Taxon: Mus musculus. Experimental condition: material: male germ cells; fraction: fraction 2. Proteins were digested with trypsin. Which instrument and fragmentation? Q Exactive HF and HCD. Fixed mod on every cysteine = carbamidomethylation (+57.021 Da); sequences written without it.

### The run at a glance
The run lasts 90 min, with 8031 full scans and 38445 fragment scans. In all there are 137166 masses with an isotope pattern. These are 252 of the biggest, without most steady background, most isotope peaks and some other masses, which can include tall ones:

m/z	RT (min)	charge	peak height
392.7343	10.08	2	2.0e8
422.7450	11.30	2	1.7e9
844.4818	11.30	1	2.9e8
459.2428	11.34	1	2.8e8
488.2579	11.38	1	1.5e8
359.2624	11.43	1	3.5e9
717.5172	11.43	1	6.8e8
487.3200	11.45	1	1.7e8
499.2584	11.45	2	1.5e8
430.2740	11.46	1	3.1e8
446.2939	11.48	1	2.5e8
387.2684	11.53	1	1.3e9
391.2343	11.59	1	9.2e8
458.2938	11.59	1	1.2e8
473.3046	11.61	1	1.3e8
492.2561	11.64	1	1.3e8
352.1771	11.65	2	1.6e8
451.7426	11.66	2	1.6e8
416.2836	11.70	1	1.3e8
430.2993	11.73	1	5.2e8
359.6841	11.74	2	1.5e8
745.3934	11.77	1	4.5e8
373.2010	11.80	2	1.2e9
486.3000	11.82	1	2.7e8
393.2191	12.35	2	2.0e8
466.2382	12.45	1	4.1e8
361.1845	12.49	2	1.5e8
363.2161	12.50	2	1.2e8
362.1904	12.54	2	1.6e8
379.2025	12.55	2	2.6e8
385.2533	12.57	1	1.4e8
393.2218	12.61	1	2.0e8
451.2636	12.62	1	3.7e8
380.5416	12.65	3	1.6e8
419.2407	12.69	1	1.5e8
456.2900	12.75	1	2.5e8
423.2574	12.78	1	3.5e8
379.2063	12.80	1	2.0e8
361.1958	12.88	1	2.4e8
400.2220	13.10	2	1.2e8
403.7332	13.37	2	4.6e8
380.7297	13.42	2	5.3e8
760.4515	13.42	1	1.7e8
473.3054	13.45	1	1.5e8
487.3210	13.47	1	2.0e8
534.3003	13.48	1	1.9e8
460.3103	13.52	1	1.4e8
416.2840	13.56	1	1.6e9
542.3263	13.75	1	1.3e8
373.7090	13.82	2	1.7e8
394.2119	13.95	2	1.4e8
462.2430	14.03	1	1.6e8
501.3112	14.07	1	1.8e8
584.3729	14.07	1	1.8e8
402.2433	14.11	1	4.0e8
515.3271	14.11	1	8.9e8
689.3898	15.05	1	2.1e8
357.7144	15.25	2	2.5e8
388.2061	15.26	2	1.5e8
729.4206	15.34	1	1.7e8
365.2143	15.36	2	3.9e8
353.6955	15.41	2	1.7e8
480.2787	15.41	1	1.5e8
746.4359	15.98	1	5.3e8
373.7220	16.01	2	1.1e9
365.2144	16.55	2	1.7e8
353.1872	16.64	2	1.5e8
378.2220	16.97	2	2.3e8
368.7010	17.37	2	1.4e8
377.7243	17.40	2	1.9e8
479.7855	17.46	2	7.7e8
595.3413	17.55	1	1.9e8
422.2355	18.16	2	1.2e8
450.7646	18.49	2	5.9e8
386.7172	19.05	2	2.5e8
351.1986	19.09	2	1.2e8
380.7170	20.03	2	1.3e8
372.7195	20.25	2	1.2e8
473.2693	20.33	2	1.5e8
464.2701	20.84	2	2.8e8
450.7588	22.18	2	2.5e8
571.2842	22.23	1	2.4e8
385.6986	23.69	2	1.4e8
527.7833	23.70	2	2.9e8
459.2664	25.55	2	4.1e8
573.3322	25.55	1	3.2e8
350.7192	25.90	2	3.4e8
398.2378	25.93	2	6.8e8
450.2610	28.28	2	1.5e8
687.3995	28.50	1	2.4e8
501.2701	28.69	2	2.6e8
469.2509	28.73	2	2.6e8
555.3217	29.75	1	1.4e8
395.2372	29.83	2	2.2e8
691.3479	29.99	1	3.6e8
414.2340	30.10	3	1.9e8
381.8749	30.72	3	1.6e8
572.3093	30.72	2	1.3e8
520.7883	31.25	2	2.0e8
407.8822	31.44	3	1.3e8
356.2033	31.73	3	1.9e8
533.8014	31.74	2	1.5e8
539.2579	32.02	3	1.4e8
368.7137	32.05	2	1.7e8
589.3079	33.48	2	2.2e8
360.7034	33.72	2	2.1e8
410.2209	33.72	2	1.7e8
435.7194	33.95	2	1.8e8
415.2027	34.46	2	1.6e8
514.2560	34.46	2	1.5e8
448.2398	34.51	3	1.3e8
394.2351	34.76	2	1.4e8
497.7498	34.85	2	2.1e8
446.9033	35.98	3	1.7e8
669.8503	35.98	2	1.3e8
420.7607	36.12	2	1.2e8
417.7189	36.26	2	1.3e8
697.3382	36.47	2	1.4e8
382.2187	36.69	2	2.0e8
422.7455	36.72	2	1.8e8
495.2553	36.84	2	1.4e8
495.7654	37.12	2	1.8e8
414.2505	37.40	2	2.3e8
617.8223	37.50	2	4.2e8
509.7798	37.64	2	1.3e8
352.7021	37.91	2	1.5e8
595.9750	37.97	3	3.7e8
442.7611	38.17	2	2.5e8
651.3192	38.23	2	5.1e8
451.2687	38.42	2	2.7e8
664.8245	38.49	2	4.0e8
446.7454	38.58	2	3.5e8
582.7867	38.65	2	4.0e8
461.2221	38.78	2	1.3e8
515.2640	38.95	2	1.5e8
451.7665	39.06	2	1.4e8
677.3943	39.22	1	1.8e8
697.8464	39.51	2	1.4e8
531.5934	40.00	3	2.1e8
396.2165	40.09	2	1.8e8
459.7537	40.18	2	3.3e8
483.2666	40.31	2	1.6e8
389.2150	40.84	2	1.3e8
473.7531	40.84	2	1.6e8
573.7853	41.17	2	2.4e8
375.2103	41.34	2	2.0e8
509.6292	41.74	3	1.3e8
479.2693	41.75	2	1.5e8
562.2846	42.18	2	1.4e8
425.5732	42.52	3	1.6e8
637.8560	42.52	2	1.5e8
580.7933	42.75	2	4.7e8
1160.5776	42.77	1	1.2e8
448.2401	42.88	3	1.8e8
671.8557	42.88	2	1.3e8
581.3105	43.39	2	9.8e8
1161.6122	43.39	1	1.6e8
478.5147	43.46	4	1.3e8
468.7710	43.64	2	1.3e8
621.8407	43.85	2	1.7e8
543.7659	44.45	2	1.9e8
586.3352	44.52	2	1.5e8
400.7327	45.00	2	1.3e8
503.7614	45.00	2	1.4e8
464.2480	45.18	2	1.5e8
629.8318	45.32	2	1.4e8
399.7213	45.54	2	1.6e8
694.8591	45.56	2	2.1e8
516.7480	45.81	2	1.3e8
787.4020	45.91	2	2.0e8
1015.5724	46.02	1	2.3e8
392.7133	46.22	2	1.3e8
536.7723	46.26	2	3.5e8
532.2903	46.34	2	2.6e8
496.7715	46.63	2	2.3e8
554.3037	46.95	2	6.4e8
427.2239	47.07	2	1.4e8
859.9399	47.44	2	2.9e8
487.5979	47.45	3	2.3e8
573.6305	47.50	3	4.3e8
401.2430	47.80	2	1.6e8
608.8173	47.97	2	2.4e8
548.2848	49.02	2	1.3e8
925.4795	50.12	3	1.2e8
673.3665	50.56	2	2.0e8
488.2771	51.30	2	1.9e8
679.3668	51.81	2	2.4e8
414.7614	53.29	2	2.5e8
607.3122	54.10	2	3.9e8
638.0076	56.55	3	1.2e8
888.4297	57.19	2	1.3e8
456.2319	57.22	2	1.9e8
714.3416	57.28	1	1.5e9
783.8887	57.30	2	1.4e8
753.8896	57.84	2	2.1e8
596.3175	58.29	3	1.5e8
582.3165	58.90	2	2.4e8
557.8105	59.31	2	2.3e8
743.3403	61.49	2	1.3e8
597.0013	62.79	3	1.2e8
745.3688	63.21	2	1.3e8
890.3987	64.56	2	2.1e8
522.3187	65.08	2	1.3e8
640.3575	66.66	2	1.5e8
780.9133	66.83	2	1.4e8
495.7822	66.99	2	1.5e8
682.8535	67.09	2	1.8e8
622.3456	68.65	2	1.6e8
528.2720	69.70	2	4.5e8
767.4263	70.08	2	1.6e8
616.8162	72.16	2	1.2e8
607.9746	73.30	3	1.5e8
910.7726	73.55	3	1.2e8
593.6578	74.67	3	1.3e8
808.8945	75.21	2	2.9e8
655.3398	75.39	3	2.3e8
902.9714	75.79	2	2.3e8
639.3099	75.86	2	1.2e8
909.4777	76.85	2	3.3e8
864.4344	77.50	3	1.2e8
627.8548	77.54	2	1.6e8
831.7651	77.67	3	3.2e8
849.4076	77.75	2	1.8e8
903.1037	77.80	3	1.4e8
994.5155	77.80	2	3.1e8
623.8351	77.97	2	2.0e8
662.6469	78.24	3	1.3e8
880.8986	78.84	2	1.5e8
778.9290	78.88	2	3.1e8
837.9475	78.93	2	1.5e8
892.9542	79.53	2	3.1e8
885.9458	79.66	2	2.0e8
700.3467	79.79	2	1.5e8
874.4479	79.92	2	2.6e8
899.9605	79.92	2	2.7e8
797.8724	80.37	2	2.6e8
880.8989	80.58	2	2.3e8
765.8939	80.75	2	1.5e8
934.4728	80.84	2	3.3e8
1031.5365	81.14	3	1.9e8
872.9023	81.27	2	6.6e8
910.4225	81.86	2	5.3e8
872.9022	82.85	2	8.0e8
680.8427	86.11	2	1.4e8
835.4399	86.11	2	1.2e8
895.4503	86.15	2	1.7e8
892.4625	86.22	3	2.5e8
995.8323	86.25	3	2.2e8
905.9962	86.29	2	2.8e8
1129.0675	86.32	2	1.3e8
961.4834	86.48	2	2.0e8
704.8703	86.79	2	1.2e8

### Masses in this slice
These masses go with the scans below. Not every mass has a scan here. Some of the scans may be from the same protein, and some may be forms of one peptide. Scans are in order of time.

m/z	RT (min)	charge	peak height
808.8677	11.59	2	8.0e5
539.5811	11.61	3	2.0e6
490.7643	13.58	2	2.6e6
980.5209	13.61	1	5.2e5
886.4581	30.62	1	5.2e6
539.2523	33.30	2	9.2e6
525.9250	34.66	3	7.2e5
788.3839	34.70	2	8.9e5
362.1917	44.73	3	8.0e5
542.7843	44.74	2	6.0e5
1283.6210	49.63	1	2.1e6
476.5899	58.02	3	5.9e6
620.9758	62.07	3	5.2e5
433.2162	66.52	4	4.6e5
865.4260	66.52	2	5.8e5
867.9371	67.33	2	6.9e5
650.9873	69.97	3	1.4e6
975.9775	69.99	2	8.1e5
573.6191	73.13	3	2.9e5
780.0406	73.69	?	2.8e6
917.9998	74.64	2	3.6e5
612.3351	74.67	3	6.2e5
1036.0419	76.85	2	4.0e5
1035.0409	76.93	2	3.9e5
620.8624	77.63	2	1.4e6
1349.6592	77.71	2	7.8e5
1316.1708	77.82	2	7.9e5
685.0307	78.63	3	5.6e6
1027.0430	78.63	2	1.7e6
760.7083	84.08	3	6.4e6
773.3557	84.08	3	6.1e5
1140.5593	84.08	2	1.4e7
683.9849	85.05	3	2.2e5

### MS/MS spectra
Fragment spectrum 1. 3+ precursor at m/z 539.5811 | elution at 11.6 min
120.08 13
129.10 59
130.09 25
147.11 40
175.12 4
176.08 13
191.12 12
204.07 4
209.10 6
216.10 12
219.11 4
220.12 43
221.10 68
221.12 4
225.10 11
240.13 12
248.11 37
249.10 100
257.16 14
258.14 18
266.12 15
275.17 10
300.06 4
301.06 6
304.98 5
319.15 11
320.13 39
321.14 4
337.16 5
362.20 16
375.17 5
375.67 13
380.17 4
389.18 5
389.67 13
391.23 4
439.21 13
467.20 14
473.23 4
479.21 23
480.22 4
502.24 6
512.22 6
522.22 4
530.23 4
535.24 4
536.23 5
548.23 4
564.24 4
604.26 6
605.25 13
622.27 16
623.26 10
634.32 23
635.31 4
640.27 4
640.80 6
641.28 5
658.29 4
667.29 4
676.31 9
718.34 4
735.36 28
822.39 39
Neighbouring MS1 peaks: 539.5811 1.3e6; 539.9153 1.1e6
Best match: QHAFSSHSTGSQSQK
Match confidence: confident
Source protein: OTU domain-containing protein 4 (Otud4, B2RRE7)
Fragment matches:
- imm F, 120.08
- y_1-H2O, 129.10
- y_1-NH3, 130.09
- y_1, 147.11
- int AF-CO, 191.12
- int HA, 209.10
- int SQ, 216.10
- int AF, 219.11
- int SH, 225.10
- b_2-H2O, 248.11
- b_2-NH3, 249.10
- y_2-H2O, 257.16
- y_2-NH3, 258.14
- b_2, 266.12
- y_2, 275.17
- b_3-H2O, 319.15
- b_3-NH3, 320.13
- b_6-NH3++, 321.14
- b_3, 337.16
- y_3, 362.20
- b_7-H2O++, 389.18
- b_7-NH3++, 389.67
- b_4-NH3, 467.20
- y_4-NH3, 473.23
- y_9++, 480.22
- b_10-NH3++, 512.22
- b_11++, 564.24
- y_6, 634.32
- b_6-H2O, 640.27
- y_12++, 640.80
- b_6, 658.29
- y_13++, 676.31
- y_7-NH3, 718.34
- y_7, 735.36
- y_8, 822.39

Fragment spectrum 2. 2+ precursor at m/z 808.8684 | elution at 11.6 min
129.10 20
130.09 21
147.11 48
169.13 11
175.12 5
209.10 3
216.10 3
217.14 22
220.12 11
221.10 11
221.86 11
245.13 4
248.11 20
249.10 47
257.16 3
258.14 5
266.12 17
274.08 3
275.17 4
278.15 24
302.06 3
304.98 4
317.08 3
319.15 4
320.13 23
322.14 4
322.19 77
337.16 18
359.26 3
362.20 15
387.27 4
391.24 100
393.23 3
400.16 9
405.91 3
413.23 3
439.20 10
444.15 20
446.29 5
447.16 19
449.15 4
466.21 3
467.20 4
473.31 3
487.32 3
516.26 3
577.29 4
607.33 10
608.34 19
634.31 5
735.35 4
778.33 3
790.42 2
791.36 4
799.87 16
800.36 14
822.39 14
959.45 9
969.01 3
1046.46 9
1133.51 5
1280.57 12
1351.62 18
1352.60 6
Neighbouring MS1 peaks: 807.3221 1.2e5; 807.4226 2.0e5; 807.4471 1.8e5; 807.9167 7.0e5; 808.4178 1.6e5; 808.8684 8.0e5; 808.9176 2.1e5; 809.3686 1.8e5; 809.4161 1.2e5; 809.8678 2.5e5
The same neutral mass as scan 1, at another charge and at about the same time. Recurring here: that scan's b_2, b_3, y_1, y_2, y_3, y_6, y_7 and y_8.
Best match: QHAFSSHSTGSQSQK
Match confidence: confident
Source protein: OTU domain-containing protein 4 (Otud4, B2RRE7)
Fragment matches:
- y_1-H2O, 129.10
- y_1-NH3, 130.09
- y_1, 147.11
- int HA, 209.10
- int SQ, 216.10
- b_2-H2O, 248.11
- b_2-NH3, 249.10
- y_2-H2O, 257.16
- y_2-NH3, 258.14
- b_2, 266.12
- y_2, 275.17
- b_3-H2O, 319.15
- b_3-NH3, 320.13
- b_3, 337.16
- y_3, 362.20
- b_4-H2O, 466.21
- b_4-NH3, 467.20
- y_5, 577.29
- y_6, 634.31
- y_7, 735.35
- b_7-NH3, 778.33
- precursor-H2O++, 799.87
- precursor-NH3++, 800.36
- y_8, 822.39
- y_9, 959.45
- y_10, 1046.46
- y_11, 1133.51
- y_12, 1280.57
- y_13, 1351.62

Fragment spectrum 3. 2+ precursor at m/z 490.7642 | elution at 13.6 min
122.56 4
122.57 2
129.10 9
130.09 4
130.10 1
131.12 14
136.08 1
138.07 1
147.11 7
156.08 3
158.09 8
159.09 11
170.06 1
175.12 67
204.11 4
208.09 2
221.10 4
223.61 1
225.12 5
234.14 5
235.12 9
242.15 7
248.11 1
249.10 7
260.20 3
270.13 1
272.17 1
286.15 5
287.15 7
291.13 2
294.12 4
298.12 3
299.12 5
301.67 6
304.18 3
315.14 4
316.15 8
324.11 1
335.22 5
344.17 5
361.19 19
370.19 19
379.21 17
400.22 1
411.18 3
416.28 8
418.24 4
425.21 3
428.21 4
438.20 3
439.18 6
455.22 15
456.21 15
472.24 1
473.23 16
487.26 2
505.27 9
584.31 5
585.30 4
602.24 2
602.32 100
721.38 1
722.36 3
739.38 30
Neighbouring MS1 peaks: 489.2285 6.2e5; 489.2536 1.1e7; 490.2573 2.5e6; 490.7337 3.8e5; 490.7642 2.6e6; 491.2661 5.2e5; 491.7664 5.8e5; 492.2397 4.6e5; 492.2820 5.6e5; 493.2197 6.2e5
Best match: LQHPSSGVR
Match confidence: confident
Source protein: OTU domain-containing protein 4 (Otud4, B2RRE7)
Fragment matches:
- y_1-NH3, 158.09
- y_1, 175.12
- b_2-NH3, 225.12
- int HP, 235.12
- b_2, 242.15
- y_6++, 301.67
- y_7++, 370.19
- b_3, 379.21
- y_4, 418.24
- y_8-H2O++, 425.21
- int PSSGV, 428.21
- y_5-H2O, 487.26
- y_5, 505.27
- y_6-H2O, 584.31
- y_6-NH3, 585.30
- y_6, 602.32
- y_7-H2O, 721.38
- y_7, 739.38

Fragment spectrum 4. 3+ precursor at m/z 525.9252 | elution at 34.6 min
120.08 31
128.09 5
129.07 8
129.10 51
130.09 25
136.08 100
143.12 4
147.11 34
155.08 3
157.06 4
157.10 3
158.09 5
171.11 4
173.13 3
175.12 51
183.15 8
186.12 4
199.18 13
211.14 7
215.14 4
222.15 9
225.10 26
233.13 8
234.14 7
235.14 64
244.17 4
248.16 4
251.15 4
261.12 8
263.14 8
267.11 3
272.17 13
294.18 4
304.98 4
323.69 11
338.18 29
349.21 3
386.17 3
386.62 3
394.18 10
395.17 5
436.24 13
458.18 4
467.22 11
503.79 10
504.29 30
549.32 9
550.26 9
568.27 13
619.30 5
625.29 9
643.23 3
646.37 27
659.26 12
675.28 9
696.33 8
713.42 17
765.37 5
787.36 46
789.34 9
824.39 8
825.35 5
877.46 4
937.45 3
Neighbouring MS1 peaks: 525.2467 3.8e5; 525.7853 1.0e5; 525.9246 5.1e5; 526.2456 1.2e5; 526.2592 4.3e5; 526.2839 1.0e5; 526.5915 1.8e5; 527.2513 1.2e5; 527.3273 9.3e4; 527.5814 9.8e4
Best match: SHLETMGSSPLSTTK
Match confidence: confident
Source protein: Serine/threonine-protein kinase 11-interacting protein (Stk11ip, Q3TAA7)
Fragment matches:
- y_1-H2O, 129.10
- y_1-NH3, 130.09
- y_1, 147.11
- b_2, 225.10
- y_2, 248.16
- y_6++, 323.69
- b_3, 338.18
- y_3, 349.21
- y_4, 436.24
- b_4, 467.22
- y_5, 549.32
- b_5-H2O, 550.26
- b_5, 568.27
- y_6, 646.37
- b_8-H2O, 825.35
- y_9, 877.46

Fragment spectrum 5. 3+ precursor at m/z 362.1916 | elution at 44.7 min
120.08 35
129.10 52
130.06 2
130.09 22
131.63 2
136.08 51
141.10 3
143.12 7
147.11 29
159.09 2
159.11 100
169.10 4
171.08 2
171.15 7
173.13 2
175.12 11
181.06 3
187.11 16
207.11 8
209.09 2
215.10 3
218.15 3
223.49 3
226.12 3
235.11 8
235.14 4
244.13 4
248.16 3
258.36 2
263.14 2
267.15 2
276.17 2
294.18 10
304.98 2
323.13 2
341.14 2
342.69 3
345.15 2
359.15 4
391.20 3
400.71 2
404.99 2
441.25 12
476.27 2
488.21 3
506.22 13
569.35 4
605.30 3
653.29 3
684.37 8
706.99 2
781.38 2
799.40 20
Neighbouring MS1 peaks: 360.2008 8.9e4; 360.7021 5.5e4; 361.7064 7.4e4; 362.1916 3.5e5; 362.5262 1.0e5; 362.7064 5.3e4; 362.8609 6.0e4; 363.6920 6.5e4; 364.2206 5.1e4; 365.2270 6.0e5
Best match: SVVDDKFFK
Match confidence: confident
Source protein: U3 small nucleolar ribonucleoprotein protein MPP10 (Mphosph10, Q810V0)
Fragment matches:
- imm F, 120.08
- y_1-H2O, 129.10
- y_1-NH3, 130.09
- y_1, 147.11
- a_2, 159.11
- b_2-H2O, 169.10
- b_2, 187.11
- int VD, 215.10
- int DK, 244.13
- y_2-H2O, 276.17
- y_2, 294.18
- y_5++, 342.69
- int DDK, 359.15
- y_6-H2O++, 391.20
- y_3, 441.25
- int DDKF, 506.22
- y_4, 569.35
- y_5, 684.37
- y_6-H2O, 781.38
- y_6, 799.40

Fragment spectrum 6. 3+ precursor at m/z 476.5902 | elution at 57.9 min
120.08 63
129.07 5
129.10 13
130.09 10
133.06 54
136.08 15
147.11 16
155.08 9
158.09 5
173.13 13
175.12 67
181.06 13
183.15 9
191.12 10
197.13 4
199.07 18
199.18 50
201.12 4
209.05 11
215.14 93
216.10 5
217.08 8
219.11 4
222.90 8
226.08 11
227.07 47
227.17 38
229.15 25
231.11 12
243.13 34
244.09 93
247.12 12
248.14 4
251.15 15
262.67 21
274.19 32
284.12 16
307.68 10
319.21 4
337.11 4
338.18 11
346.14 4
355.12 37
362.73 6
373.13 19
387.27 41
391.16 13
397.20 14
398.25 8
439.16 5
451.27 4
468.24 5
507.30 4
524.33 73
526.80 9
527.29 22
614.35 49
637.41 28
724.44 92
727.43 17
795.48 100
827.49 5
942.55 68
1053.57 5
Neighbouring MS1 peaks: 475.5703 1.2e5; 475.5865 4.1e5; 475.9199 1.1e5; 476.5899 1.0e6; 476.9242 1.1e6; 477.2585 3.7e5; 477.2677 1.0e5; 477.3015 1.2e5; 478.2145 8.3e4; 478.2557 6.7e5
Best match: IEDQFASLHIVR
Match confidence: confident
Source protein: WD repeat-containing protein 89 (Wdr89, Q9D0R9)
Fragment matches:
- imm F, 120.08
- y_1-NH3, 158.09
- int SL-CO, 173.13
- y_1, 175.12
- int FA-CO, 191.12
- int SL, 201.12
- a_2, 215.14
- int DQ-CO, 216.10
- int FA, 219.11
- b_2, 243.13
- int DQ, 244.09
- int LH, 251.15
- y_4++, 262.67
- y_2, 274.19
- y_5++, 319.21
- int SLH, 338.18
- int EDQ-H2O, 355.12
- y_6++, 362.73
- int EDQ, 373.13
- y_3, 387.27
- int DQF, 391.16
- y_7++, 398.25
- int SLHI, 451.27
- y_4-NH3, 507.30
- y_4, 524.33
- y_9-H2O++, 526.80
- y_9-NH3++, 527.29
- y_5, 637.41
- y_6, 724.44
- y_7, 795.48
- y_8, 942.55
- y_9-NH3, 1053.57

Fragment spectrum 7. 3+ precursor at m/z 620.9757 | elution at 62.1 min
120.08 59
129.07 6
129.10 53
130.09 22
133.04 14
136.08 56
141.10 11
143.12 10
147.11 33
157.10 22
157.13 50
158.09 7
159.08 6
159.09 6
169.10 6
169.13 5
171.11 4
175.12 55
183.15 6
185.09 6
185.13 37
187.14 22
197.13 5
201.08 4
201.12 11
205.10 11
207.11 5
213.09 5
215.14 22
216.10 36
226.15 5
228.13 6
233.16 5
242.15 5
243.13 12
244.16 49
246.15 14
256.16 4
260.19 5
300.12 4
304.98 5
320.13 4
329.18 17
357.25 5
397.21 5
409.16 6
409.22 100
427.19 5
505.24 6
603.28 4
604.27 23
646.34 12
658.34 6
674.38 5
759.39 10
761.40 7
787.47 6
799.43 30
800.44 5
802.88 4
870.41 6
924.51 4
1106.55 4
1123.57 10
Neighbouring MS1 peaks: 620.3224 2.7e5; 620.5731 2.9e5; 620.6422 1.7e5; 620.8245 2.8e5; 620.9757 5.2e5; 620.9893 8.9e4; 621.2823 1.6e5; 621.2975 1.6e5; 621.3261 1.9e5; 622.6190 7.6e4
Best match: AIAPPYSLCQTGEDLPK with an M+1 precursor
Match confidence: probable
Source protein: OTU domain-containing protein 4 (Otud4, B2RRE7)
Fragment matches:
- y_1-H2O, 129.10
- y_1-NH3, 130.09
- imm C(cam), 133.04
- imm Y, 136.08
- y_1, 147.11
- a_2, 157.13
- b_2, 185.13
- y_2-H2O, 226.15
- y_2, 244.16
- b_3, 256.16
- y_3, 357.25
- y_6, 658.34
- y_7, 759.39
- y_14++, 802.88
- y_8-NH3, 870.41

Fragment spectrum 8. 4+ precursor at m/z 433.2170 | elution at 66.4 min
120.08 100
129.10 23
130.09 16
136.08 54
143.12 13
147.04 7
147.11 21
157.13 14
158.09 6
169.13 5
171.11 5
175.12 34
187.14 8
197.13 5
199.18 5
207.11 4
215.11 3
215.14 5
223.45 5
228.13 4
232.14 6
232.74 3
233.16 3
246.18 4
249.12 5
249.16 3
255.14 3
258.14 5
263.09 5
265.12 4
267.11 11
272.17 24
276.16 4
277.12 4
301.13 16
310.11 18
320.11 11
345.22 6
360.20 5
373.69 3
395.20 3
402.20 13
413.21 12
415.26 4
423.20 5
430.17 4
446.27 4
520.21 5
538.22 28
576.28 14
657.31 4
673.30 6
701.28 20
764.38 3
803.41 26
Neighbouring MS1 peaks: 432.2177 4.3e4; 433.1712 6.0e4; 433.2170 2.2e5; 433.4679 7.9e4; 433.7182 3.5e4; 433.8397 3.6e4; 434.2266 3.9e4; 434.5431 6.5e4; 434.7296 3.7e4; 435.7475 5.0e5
Best match: DGHLDYLIGGLYHEK
Match confidence: confident
Source protein: WD repeat-containing protein 89 (Wdr89, Q9D0R9)
Fragment matches:
- y_1-H2O, 129.10
- y_1-NH3, 130.09
- imm Y, 136.08
- y_1, 147.11
- y_3++, 207.11
- int IGG, 228.13
- y_2-H2O, 258.14
- y_2, 276.16
- b_3, 310.11
- y_6++, 373.69
- y_3-H2O, 395.20
- y_7++, 402.20
- y_3, 413.21
- b_4, 423.20
- int YHE, 430.17
- b_5-H2O, 520.21
- b_5, 538.22
- y_4, 576.28
- a_6, 673.30
- b_6, 701.28
- y_7, 803.41

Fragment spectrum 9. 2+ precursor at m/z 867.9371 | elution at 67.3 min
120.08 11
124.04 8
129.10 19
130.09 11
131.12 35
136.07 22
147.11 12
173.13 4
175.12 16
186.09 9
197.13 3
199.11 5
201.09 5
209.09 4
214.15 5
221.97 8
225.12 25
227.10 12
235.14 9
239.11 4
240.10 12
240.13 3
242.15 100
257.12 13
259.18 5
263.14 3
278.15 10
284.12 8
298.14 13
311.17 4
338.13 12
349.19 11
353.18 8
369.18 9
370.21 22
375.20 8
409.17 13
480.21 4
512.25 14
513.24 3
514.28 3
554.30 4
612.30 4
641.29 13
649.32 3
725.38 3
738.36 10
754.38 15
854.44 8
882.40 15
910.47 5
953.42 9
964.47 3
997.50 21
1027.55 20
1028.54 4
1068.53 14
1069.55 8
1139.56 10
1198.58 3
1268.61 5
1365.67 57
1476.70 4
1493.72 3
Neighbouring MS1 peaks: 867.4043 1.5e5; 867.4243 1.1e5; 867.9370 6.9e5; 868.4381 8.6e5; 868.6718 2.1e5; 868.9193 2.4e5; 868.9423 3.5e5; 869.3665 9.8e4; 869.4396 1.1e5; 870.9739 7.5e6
Best match: LQQPEAASGVLEYAMK
Match confidence: confident
Source protein: Serine/threonine-protein kinase mTOR (Mtor, Q9JLN9)
Fragment matches:
- y_1-H2O, 129.10
- y_1-NH3, 130.09
- imm Y, 136.07
- y_1, 147.11
- int PE-CO, 199.11
- int EA, 201.09
- int PE-H2O, 209.09
- a_2, 214.15
- b_2-NH3, 225.12
- int PE, 227.10
- b_2, 242.15
- int QQ, 257.12
- y_2, 278.15
- int PEA, 298.14
- y_3, 349.19
- b_3-NH3, 353.18
- int PEAA, 369.18
- b_3, 370.21
- y_4, 512.25
- y_5, 641.29
- y_14-H2O++, 738.36
- y_6, 754.38
- y_8, 910.47
- b_10-NH3, 964.47
- y_9, 997.50
- y_10, 1068.53
- y_11, 1139.56
- y_12, 1268.61
- y_13, 1365.67
- y_14-NH3, 1476.70
- y_14, 1493.72

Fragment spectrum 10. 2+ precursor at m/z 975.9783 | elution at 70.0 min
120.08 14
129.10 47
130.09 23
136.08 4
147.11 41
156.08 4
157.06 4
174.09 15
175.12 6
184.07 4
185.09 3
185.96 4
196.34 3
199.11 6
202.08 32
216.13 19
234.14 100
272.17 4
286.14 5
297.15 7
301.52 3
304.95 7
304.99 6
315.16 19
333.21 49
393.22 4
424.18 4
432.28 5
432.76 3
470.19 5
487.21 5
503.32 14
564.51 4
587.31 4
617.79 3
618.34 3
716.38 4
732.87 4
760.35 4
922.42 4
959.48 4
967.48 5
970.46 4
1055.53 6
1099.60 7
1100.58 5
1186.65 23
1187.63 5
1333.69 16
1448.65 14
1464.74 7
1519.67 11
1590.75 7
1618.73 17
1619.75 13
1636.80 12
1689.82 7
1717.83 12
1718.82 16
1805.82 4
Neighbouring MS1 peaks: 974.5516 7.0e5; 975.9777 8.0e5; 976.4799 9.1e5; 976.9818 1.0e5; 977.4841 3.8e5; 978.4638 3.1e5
Best match: NSLGDMFSPIRDDAVVSK
Match confidence: confident
Source protein: Protein NEDD1 (Nedd1, P33215)
Fragment matches:
- imm F, 120.08
- y_1-H2O, 129.10
- y_1-NH3, 130.09
- y_1, 147.11
- a_2, 174.09
- b_2-H2O, 184.07
- int SP, 185.09
- b_2, 202.08
- y_2-H2O, 216.13
- y_2, 234.14
- int LGD, 286.14
- b_3-H2O, 297.15
- b_3, 315.16
- y_3, 333.21
- y_4, 432.28
- b_5-NH3, 470.19
- b_5, 487.21
- y_5, 503.32
- y_6, 618.34
- y_13++, 732.87
- b_14++, 760.35
- precursor-NH3++, 967.48
- y_10, 1099.60
- y_11, 1186.65
- y_12, 1333.69
- b_13, 1448.65
- y_13, 1464.74
- b_14, 1519.67
- a_15, 1590.75
- b_15, 1618.73
- y_15-NH3, 1619.75
- y_15, 1636.80
- a_16, 1689.82
- b_16, 1717.83
- b_16 isotope, 1718.82

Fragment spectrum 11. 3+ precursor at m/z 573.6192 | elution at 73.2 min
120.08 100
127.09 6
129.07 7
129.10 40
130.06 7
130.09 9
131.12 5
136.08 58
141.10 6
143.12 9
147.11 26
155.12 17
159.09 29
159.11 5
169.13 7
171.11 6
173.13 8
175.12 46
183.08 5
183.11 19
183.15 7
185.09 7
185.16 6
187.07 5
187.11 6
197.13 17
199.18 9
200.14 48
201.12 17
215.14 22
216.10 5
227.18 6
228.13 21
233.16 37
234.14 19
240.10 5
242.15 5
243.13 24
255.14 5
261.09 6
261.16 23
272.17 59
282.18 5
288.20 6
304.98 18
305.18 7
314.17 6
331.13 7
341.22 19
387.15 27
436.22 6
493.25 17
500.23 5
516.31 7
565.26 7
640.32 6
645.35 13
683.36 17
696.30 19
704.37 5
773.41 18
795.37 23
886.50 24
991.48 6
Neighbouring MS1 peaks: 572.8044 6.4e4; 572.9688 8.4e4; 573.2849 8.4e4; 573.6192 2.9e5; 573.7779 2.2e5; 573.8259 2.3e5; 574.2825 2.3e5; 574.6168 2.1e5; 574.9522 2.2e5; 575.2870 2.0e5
Best match: NLLPSSDPVVMEMASK with an M+1 precursor
Match confidence: confident
Source protein: Serine/threonine-protein kinase mTOR (Mtor, Q9JLN9)
Fragment matches:
- y_1-H2O, 129.10
- y_1-NH3, 130.09
- y_1, 147.11
- a_2, 200.14
- b_2, 228.13
- y_2, 234.14
- y_3, 305.18
- b_3, 341.22
- int PSSD, 387.15
- y_4, 436.22
- y_5, 565.26
- y_6, 696.30
- y_7, 795.37
- y_9, 991.48

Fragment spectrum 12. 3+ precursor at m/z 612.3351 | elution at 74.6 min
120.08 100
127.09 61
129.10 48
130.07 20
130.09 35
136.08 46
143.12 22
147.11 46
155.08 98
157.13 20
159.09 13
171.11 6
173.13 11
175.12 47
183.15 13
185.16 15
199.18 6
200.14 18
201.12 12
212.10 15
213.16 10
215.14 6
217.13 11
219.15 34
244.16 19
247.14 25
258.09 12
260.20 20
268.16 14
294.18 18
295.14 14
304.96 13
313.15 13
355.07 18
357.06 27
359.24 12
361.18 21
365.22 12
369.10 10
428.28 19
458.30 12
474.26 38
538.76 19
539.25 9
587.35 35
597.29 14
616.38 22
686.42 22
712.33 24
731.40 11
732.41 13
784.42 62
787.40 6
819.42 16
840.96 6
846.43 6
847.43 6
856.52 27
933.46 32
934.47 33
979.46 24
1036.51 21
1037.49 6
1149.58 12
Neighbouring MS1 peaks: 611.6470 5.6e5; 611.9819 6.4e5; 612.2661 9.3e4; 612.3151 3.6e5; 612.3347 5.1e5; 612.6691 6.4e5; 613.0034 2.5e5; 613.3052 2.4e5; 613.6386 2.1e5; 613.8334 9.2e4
Best match: GPLPLRDDN[+0.9840]GIVLLGER
Match confidence: probable
Source protein: Serine/threonine-protein kinase mTOR (Mtor, Q9JLN9)
Fragment matches:
- a_2, 127.09
- b_2, 155.08
- y_1, 175.12
- b_3, 268.16
- y_5++, 294.18
- y_3, 361.18
- b_4, 365.22
- y_4, 474.26
- y_5, 587.35
- int PLRDD, 597.29
- y_6, 686.42
- int PLRDDN[+0.9840], 712.33
- b_7-NH3, 732.41
- y_14++, 784.42
- y_15++, 840.96
- b_8-NH3, 847.43
- y_8, 856.52
- b_10, 1036.51
- b_11, 1149.58

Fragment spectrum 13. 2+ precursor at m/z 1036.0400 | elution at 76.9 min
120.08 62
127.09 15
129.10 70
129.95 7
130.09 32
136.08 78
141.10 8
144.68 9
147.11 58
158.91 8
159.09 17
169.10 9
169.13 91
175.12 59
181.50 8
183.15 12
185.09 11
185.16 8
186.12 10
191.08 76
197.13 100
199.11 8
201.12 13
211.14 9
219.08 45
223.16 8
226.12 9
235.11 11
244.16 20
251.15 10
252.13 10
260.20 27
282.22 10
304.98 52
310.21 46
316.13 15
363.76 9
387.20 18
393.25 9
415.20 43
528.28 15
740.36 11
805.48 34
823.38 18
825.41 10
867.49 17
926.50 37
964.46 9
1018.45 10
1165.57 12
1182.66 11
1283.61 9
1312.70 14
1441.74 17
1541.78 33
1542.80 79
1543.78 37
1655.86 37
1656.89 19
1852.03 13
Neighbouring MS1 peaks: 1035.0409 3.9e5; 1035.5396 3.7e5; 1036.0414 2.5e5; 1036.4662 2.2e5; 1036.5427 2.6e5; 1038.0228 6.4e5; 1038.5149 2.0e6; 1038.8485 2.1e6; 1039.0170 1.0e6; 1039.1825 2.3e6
Best match: M[+15.9949]APVITEETTLHLEDIIK with an M+2 precursor
Match confidence: probable
Source protein: U3 small nucleolar ribonucleoprotein protein MPP10 (Mphosph10, Q810V0)
Fragment matches:
- y_1-H2O, 129.10
- y_1-NH3, 130.09
- y_1, 147.11
- a_2, 191.08
- b_2, 219.08
- b_3-CH4SO, 252.13
- y_2, 260.20
- int PVI, 310.21
- b_3, 316.13
- a_4, 387.20
- b_4, 415.20
- b_5, 528.28
- b_7-H2O, 740.36
- y_7, 867.49
- y_10, 1182.66

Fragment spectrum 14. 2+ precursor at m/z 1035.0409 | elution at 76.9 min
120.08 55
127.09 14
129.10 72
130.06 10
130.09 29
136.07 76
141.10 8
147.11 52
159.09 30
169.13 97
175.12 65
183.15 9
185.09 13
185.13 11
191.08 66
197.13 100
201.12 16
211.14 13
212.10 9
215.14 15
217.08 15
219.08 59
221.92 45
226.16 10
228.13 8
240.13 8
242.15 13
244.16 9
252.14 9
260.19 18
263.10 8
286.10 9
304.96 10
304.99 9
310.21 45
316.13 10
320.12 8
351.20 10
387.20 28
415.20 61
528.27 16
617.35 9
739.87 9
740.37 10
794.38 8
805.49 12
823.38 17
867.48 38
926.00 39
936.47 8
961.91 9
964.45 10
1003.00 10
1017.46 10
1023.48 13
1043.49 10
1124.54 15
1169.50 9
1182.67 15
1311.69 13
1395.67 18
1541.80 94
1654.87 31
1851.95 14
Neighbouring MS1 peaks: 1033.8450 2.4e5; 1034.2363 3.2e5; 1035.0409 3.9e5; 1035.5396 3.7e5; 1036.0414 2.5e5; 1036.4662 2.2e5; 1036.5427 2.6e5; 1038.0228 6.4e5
Best match: M[+15.9949]APVITEETTLHLEDIIK
Match confidence: confident
Source protein: U3 small nucleolar ribonucleoprotein protein MPP10 (Mphosph10, Q810V0)
Fragment matches:
- y_1-H2O, 129.10
- y_1-NH3, 130.09
- y_1, 147.11
- a_2, 191.08
- b_2, 219.08
- y_2, 260.19
- int PVI, 310.21
- b_3, 316.13
- b_4-CH4SO, 351.20
- a_4, 387.20
- b_4, 415.20
- b_5, 528.27
- y_5, 617.35
- b_7-H2O, 740.37
- y_7, 867.48
- y_16++, 926.00
- y_10, 1182.67
- y_11, 1311.69
- y_13, 1541.80
- y_14, 1654.87

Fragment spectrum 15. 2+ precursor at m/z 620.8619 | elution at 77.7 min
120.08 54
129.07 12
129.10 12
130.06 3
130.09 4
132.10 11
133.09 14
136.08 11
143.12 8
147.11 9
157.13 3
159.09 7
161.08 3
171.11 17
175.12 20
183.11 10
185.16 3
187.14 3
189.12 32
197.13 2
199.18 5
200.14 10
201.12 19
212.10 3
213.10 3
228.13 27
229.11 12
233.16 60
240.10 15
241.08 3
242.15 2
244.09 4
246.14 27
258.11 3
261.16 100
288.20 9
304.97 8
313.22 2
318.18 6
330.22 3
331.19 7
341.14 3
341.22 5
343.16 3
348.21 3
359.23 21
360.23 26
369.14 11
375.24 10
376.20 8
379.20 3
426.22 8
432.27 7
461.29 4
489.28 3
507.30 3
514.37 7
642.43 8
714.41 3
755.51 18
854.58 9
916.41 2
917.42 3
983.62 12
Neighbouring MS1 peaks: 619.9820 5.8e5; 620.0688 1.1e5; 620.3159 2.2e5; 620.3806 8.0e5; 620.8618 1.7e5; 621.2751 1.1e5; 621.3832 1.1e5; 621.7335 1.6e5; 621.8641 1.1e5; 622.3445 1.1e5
Best match: EQEVLQLLIR
Match confidence: confident
Source protein: Ankyrin repeat domain 50 (Ankrd50, F7BE84)
Fragment matches:
- y_1, 175.12
- b_2-H2O, 240.10
- b_2-NH3, 241.08
- b_2, 258.11
- y_2, 288.20
- b_3-H2O, 369.14
- y_4, 514.37
- y_5, 642.43
- y_6, 755.51
- y_7, 854.58
- y_8, 983.62

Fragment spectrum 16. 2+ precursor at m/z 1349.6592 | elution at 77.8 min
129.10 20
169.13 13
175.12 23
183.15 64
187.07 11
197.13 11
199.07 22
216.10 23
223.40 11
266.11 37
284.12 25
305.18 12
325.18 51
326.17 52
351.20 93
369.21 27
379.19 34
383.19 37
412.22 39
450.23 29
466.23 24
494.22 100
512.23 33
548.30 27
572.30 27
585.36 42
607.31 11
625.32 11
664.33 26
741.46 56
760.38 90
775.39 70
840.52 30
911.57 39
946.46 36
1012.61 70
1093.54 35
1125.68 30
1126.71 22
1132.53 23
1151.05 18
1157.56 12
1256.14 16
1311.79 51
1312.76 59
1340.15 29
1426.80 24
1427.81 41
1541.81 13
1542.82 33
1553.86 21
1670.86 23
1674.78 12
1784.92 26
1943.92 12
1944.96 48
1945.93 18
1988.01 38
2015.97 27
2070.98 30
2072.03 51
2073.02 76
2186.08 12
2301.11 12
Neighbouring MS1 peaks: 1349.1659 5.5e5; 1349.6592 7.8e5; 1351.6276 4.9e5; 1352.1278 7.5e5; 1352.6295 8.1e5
Best match: EGPIDLGACNQ[+0.9840]DDWITAVRPVIEK with an M+1 precursor
Match confidence: likely
Competing matches: EGPIDLGACN[+0.9840]QDDWITAVRPVIEK with an M+1 precursor, unlikely
Source protein: Ubiquitin carboxyl-terminal hydrolase isozyme L5 (Uchl5, Q9WUP7)
Fragment matches (top candidate):
- y_1-H2O, 129.10
- int PV-CO, 169.13
- b_2, 187.07
- int PV, 197.13
- b_3-H2O, 266.11
- b_3, 284.12
- int PID, 326.17
- b_4-H2O, 379.19
- int GPID, 383.19
- b_5-H2O, 494.22
- b_5, 512.23
- y_5, 585.36
- b_6-H2O, 607.31
- b_6, 625.32
- b_7-H2O, 664.33
- y_6, 741.46
- y_7, 840.52
- y_8, 911.57
- y_9, 1012.61
- y_19++, 1093.54
- y_10, 1125.68
- y_20++, 1151.05
- y_22++, 1256.14
- y_11, 1311.79
- precursor-H2O++, 1340.15
- y_12, 1426.80
- y_13, 1541.81
- y_13 isotope, 1542.82
- y_14, 1670.86
- y_15, 1784.92
- y_16, 1944.96
- y_17, 2015.97
- y_18, 2073.02
- y_19, 2186.08
- y_20, 2301.11

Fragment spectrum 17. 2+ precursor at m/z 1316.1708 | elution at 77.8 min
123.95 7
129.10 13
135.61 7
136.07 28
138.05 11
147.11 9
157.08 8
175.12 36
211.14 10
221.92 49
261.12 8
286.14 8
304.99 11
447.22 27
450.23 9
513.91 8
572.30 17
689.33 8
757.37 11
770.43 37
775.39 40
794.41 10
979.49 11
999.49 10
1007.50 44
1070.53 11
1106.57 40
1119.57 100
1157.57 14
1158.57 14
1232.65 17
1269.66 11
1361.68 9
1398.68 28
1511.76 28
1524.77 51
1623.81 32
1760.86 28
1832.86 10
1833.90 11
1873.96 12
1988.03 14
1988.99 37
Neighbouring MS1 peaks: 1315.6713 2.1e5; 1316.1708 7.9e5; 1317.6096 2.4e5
Best match: LGLGDSVDLHVYEIPVEYQTVQR with an M+1 precursor
Match confidence: probable
Source protein: Pyroglutamyl-peptidase 1 (Pgpep1, Q9ESW8)
Fragment matches:
- imm Y, 136.07
- y_1, 175.12
- int IP, 211.14
- b_8, 757.37
- y_6, 794.41
- b_10, 1007.50
- b_11, 1106.57
- y_9, 1119.57
- y_10, 1232.65
- b_12, 1269.66
- y_11, 1361.68
- b_13, 1398.68
- b_14, 1511.76
- y_12, 1524.77
- y_13, 1623.81
- y_14, 1760.86
- y_15, 1873.96
- y_16, 1988.99

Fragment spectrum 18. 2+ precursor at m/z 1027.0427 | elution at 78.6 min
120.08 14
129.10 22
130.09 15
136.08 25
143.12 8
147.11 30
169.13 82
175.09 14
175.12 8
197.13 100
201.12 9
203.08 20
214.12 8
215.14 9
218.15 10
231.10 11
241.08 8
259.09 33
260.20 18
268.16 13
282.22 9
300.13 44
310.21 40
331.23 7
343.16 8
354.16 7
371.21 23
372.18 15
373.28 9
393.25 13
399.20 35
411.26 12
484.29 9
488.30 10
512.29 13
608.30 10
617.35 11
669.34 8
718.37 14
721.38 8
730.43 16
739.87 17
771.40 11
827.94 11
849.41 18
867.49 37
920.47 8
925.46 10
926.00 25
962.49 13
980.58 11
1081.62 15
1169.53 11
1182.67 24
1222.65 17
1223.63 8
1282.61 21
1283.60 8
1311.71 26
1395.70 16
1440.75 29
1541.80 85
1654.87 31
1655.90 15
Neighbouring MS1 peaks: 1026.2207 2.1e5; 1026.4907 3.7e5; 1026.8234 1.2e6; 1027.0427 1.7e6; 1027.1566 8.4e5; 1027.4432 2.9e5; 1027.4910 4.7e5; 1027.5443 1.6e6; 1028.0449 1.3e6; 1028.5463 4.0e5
Relative to scan 14, this peptide measures about 16.00 Da lighter. The peaks in common include that scan's y_2, y_5, y_7, y_10, y_11, y_13, y_14 and y_16++. Shifted by that mass: scan 14's b_2 to 203.08, b_3 to 300.13, b_4 to 399.20.
Best match: MAPVITEETTLHLEDIIK
Match confidence: confident
Source protein: U3 small nucleolar ribonucleoprotein protein MPP10 (Mphosph10, Q810V0)
Fragment matches:
- y_1-H2O, 129.10
- y_1-NH3, 130.09
- y_1, 147.11
- int PV-CO, 169.13
- a_2, 175.09
- int PV, 197.13
- b_2, 203.08
- int IT, 215.14
- int TE, 231.10
- int EE-H2O, 241.08
- int EE, 259.09
- y_2, 260.20
- int APV, 268.16
- b_3, 300.13
- int PVI, 310.21
- a_4, 371.21
- y_3, 373.28
- b_4, 399.20
- int PVIT, 411.26
- a_5, 484.29
- y_4, 488.30
- b_5, 512.29
- y_5, 617.35
- int PVITEE, 669.34
- y_6, 730.43
- y_13++, 771.40
- y_14++, 827.94
- y_7, 867.49
- y_16++, 926.00
- y_8, 980.58
- y_9, 1081.62
- y_10, 1182.67
- y_11, 1311.71
- y_12, 1440.75
- y_13, 1541.80
- y_14, 1654.87

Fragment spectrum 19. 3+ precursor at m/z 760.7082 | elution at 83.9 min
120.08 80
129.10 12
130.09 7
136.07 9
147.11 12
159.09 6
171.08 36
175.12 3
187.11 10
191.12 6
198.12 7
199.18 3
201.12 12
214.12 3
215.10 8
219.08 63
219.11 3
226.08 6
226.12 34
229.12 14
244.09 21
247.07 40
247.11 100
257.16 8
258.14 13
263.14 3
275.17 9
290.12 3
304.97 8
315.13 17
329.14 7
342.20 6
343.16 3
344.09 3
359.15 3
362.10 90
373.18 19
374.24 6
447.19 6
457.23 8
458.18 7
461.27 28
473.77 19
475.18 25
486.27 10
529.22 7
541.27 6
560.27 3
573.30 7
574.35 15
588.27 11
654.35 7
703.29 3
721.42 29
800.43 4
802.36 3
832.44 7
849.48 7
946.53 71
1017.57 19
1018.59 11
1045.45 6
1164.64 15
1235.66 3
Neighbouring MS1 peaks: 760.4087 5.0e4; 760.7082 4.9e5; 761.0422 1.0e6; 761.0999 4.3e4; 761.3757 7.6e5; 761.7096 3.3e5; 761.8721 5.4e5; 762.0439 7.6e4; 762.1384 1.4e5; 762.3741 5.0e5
Best match: DMDLIDVNEAFAPQFLSVQK
Match confidence: confident
Source protein: 3-ketoacyl-CoA thiolase, mitochondrial (Acaa2, Q8BWT1)
Fragment matches:
- imm F, 120.08
- y_1-H2O, 129.10
- y_1-NH3, 130.09
- y_1, 147.11
- int SV, 187.11
- int AF-CO, 191.12
- int PQ-CO, 198.12
- int LS, 201.12
- int VN, 214.12
- int DV, 215.10
- a_2, 219.08
- int AF, 219.11
- int NE-H2O, 226.08
- int PQ, 226.12
- int DL, 229.12
- int NE, 244.09
- b_2, 247.07
- y_2-H2O, 257.16
- y_2-NH3, 258.14
- y_2, 275.17
- int NEA, 315.13
- int DVN, 329.14
- int DLI, 342.20
- int VNE, 343.16
- b_3-H2O, 344.09
- b_3, 362.10
- int PQF, 373.18
- y_3, 374.24
- a_4, 447.19
- int DLID, 457.23
- y_4, 461.27
- y_8++, 473.77
- b_4, 475.18
- int PQFL, 486.27
- int PQFLS, 573.30
- y_5, 574.35
- b_5, 588.27
- b_6, 703.29
- y_6, 721.42
- b_7, 802.36
- y_7-NH3, 832.44
- y_7, 849.48
- y_8, 946.53
- y_9, 1017.57
- b_9, 1045.45
- y_10, 1164.64
- y_11, 1235.66

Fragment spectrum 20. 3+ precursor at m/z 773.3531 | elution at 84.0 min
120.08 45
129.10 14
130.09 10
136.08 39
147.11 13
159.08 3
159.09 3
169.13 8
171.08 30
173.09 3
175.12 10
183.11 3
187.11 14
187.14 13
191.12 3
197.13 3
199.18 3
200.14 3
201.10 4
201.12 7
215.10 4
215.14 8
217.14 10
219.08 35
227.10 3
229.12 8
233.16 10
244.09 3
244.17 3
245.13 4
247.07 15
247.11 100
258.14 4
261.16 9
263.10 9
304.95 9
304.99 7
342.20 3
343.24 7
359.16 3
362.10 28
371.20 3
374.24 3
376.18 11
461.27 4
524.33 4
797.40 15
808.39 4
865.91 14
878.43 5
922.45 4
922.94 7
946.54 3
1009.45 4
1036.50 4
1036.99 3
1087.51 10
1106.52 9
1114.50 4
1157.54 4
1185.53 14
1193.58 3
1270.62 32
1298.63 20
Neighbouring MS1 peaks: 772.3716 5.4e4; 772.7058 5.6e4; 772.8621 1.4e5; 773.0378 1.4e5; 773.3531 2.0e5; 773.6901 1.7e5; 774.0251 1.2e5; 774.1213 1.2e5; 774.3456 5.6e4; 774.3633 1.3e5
Best match: DMDLIDVNEAFAPQFLSVQK with a calcium ion in place of two protons (+37.947 Da) (unlocalised)
Match confidence: possible
Source protein: 3-ketoacyl-CoA thiolase, mitochondrial (Acaa2, Q8BWT1), if the peptide is right
Fragment matches:
- imm F, 120.08
- y_1-H2O, 129.10
- y_1-NH3, 130.09
- y_1, 147.11
- a_2, 219.08
- b_2, 247.07
- y_2-NH3, 258.14
- int DLI, 342.20
- b_3, 362.10
- y_3, 374.24
- y_4, 461.27
- y_14++, 808.39
- y_15++, 865.91
- y_16++, 922.45
- y_16++ isotope, 922.94
- y_18++, 1036.50

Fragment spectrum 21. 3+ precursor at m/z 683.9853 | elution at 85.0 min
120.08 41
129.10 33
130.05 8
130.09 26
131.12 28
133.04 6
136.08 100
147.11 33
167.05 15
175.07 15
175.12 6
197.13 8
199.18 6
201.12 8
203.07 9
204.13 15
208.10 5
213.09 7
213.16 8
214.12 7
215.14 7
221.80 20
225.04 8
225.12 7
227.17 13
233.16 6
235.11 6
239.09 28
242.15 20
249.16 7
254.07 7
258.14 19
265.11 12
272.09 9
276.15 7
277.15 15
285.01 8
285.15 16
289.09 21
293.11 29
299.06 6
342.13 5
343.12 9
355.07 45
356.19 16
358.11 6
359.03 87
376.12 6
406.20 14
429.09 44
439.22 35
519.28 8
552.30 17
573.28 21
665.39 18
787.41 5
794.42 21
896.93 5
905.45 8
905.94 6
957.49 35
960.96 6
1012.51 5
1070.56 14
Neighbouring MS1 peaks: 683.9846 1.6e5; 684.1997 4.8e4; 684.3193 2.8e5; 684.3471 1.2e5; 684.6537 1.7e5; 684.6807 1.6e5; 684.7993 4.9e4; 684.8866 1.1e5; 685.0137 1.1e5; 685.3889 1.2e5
Best match: DSSAMCQSLLYELLYEK
Match confidence: confident
Source protein: OTU domain-containing protein 4 (Otud4, B2RRE7)
Fragment matches:
- y_1-H2O, 129.10
- y_1-NH3, 130.09
- imm C(cam), 133.04
- imm Y, 136.08
- y_1, 147.11
- a_2, 175.07
- b_2, 203.07
- y_2-H2O, 258.14
- b_3-H2O, 272.09
- y_2, 276.15
- b_4-H2O, 343.12
- int CQS-H2O, 358.11
- int CQS, 376.12
- int LYE, 406.20
- y_3, 439.22
- int LLYE, 519.28
- y_4, 552.30
- y_5, 665.39
- y_6, 794.42
- y_7, 957.49
- y_8, 1070.56

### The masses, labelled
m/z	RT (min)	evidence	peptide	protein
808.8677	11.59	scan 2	QHAFSSHSTGSQSQK	Otud4
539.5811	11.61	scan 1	QHAFSSHSTGSQSQK	Otud4
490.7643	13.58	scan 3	LQHPSSGVR	Otud4
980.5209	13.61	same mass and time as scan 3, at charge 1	LQHPSSGVR	Otud4
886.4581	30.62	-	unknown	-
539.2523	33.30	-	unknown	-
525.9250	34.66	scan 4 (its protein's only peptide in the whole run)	SHLETMGSSPLSTTK	Stk11ip (rests on one peptide)
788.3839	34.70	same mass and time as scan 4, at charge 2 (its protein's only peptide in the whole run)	SHLETMGSSPLSTTK	Stk11ip (rests on one peptide)
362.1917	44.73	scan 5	SVVDDKFFK	Mphosph10
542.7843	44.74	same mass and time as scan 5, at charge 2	SVVDDKFFK	Mphosph10
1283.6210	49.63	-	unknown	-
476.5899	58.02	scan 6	IEDQFASLHIVR	Wdr89
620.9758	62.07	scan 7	AIAPPYSLCQTGEDLPK with an M+1 precursor	Otud4
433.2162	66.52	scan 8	DGHLDYLIGGLYHEK	Wdr89
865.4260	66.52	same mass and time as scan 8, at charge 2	DGHLDYLIGGLYHEK	Wdr89
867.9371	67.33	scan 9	LQQPEAASGVLEYAMK	Mtor
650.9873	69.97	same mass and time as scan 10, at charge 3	NSLGDMFSPIRDDAVVSK	Nedd1
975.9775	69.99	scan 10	NSLGDMFSPIRDDAVVSK	Nedd1
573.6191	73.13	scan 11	NLLPSSDPVVMEMASK with an M+1 precursor	Mtor
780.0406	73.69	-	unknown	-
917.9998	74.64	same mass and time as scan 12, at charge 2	GPLPLRDDN[+0.9840]GIVLLGER	Mtor
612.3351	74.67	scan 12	GPLPLRDDN[+0.9840]GIVLLGER	Mtor
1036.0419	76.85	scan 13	M[+15.9949]APVITEETTLHLEDIIK with an M+2 precursor	Mphosph10
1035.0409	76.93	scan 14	M[+15.9949]APVITEETTLHLEDIIK	Mphosph10
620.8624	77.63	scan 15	EQEVLQLLIR	Ankrd50
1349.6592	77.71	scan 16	EGPIDLGACNQ[+0.9840]DDWITAVRPVIEK with an M+1 precursor (uncertain)	Uchl5
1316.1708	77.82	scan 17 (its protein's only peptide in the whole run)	LGLGDSVDLHVYEIPVEYQTVQR with an M+1 precursor	Pgpep1 (rests on one peptide)
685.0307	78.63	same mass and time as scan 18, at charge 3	MAPVITEETTLHLEDIIK	Mphosph10
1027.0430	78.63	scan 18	MAPVITEETTLHLEDIIK	Mphosph10
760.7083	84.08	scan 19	DMDLIDVNEAFAPQFLSVQK	Acaa2
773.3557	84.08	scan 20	DMDLIDVNEAFAPQFLSVQK, carrying a calcium ion in place of two protons (+37.947 Da) at an undetermined site (only a guess)	Acaa2, if the peptide is right
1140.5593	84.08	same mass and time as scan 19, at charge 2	DMDLIDVNEAFAPQFLSVQK	Acaa2
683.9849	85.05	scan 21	DSSAMCQSLLYELLYEK	Otud4

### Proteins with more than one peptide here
- Scans 1, 2, 3, 7 and 21: 4 peptides of OTU domain-containing protein 4 (Otud4, B2RRE7). These scans cover residues 159-175, 379-402 and 673-689 of its 1107 residues.
- Scans 5, 13, 14 and 18: 2 peptides of U3 small nucleolar ribonucleoprotein protein MPP10 (Mphosph10, Q810V0). These scans cover residues 199-207 and 414-431 of its 681 residues.
- Scans 6 and 8: 2 peptides of WD repeat-containing protein 89 (Wdr89, Q9D0R9). These scans cover residues 4-15 and 270-284 of its 386 residues.
- Scans 9, 11 and 12: 3 peptides of Serine/threonine-protein kinase mTOR (Mtor, Q9JLN9). These scans cover residues 113-128, 1370-1386 and 1423-1438 of its 2549 residues.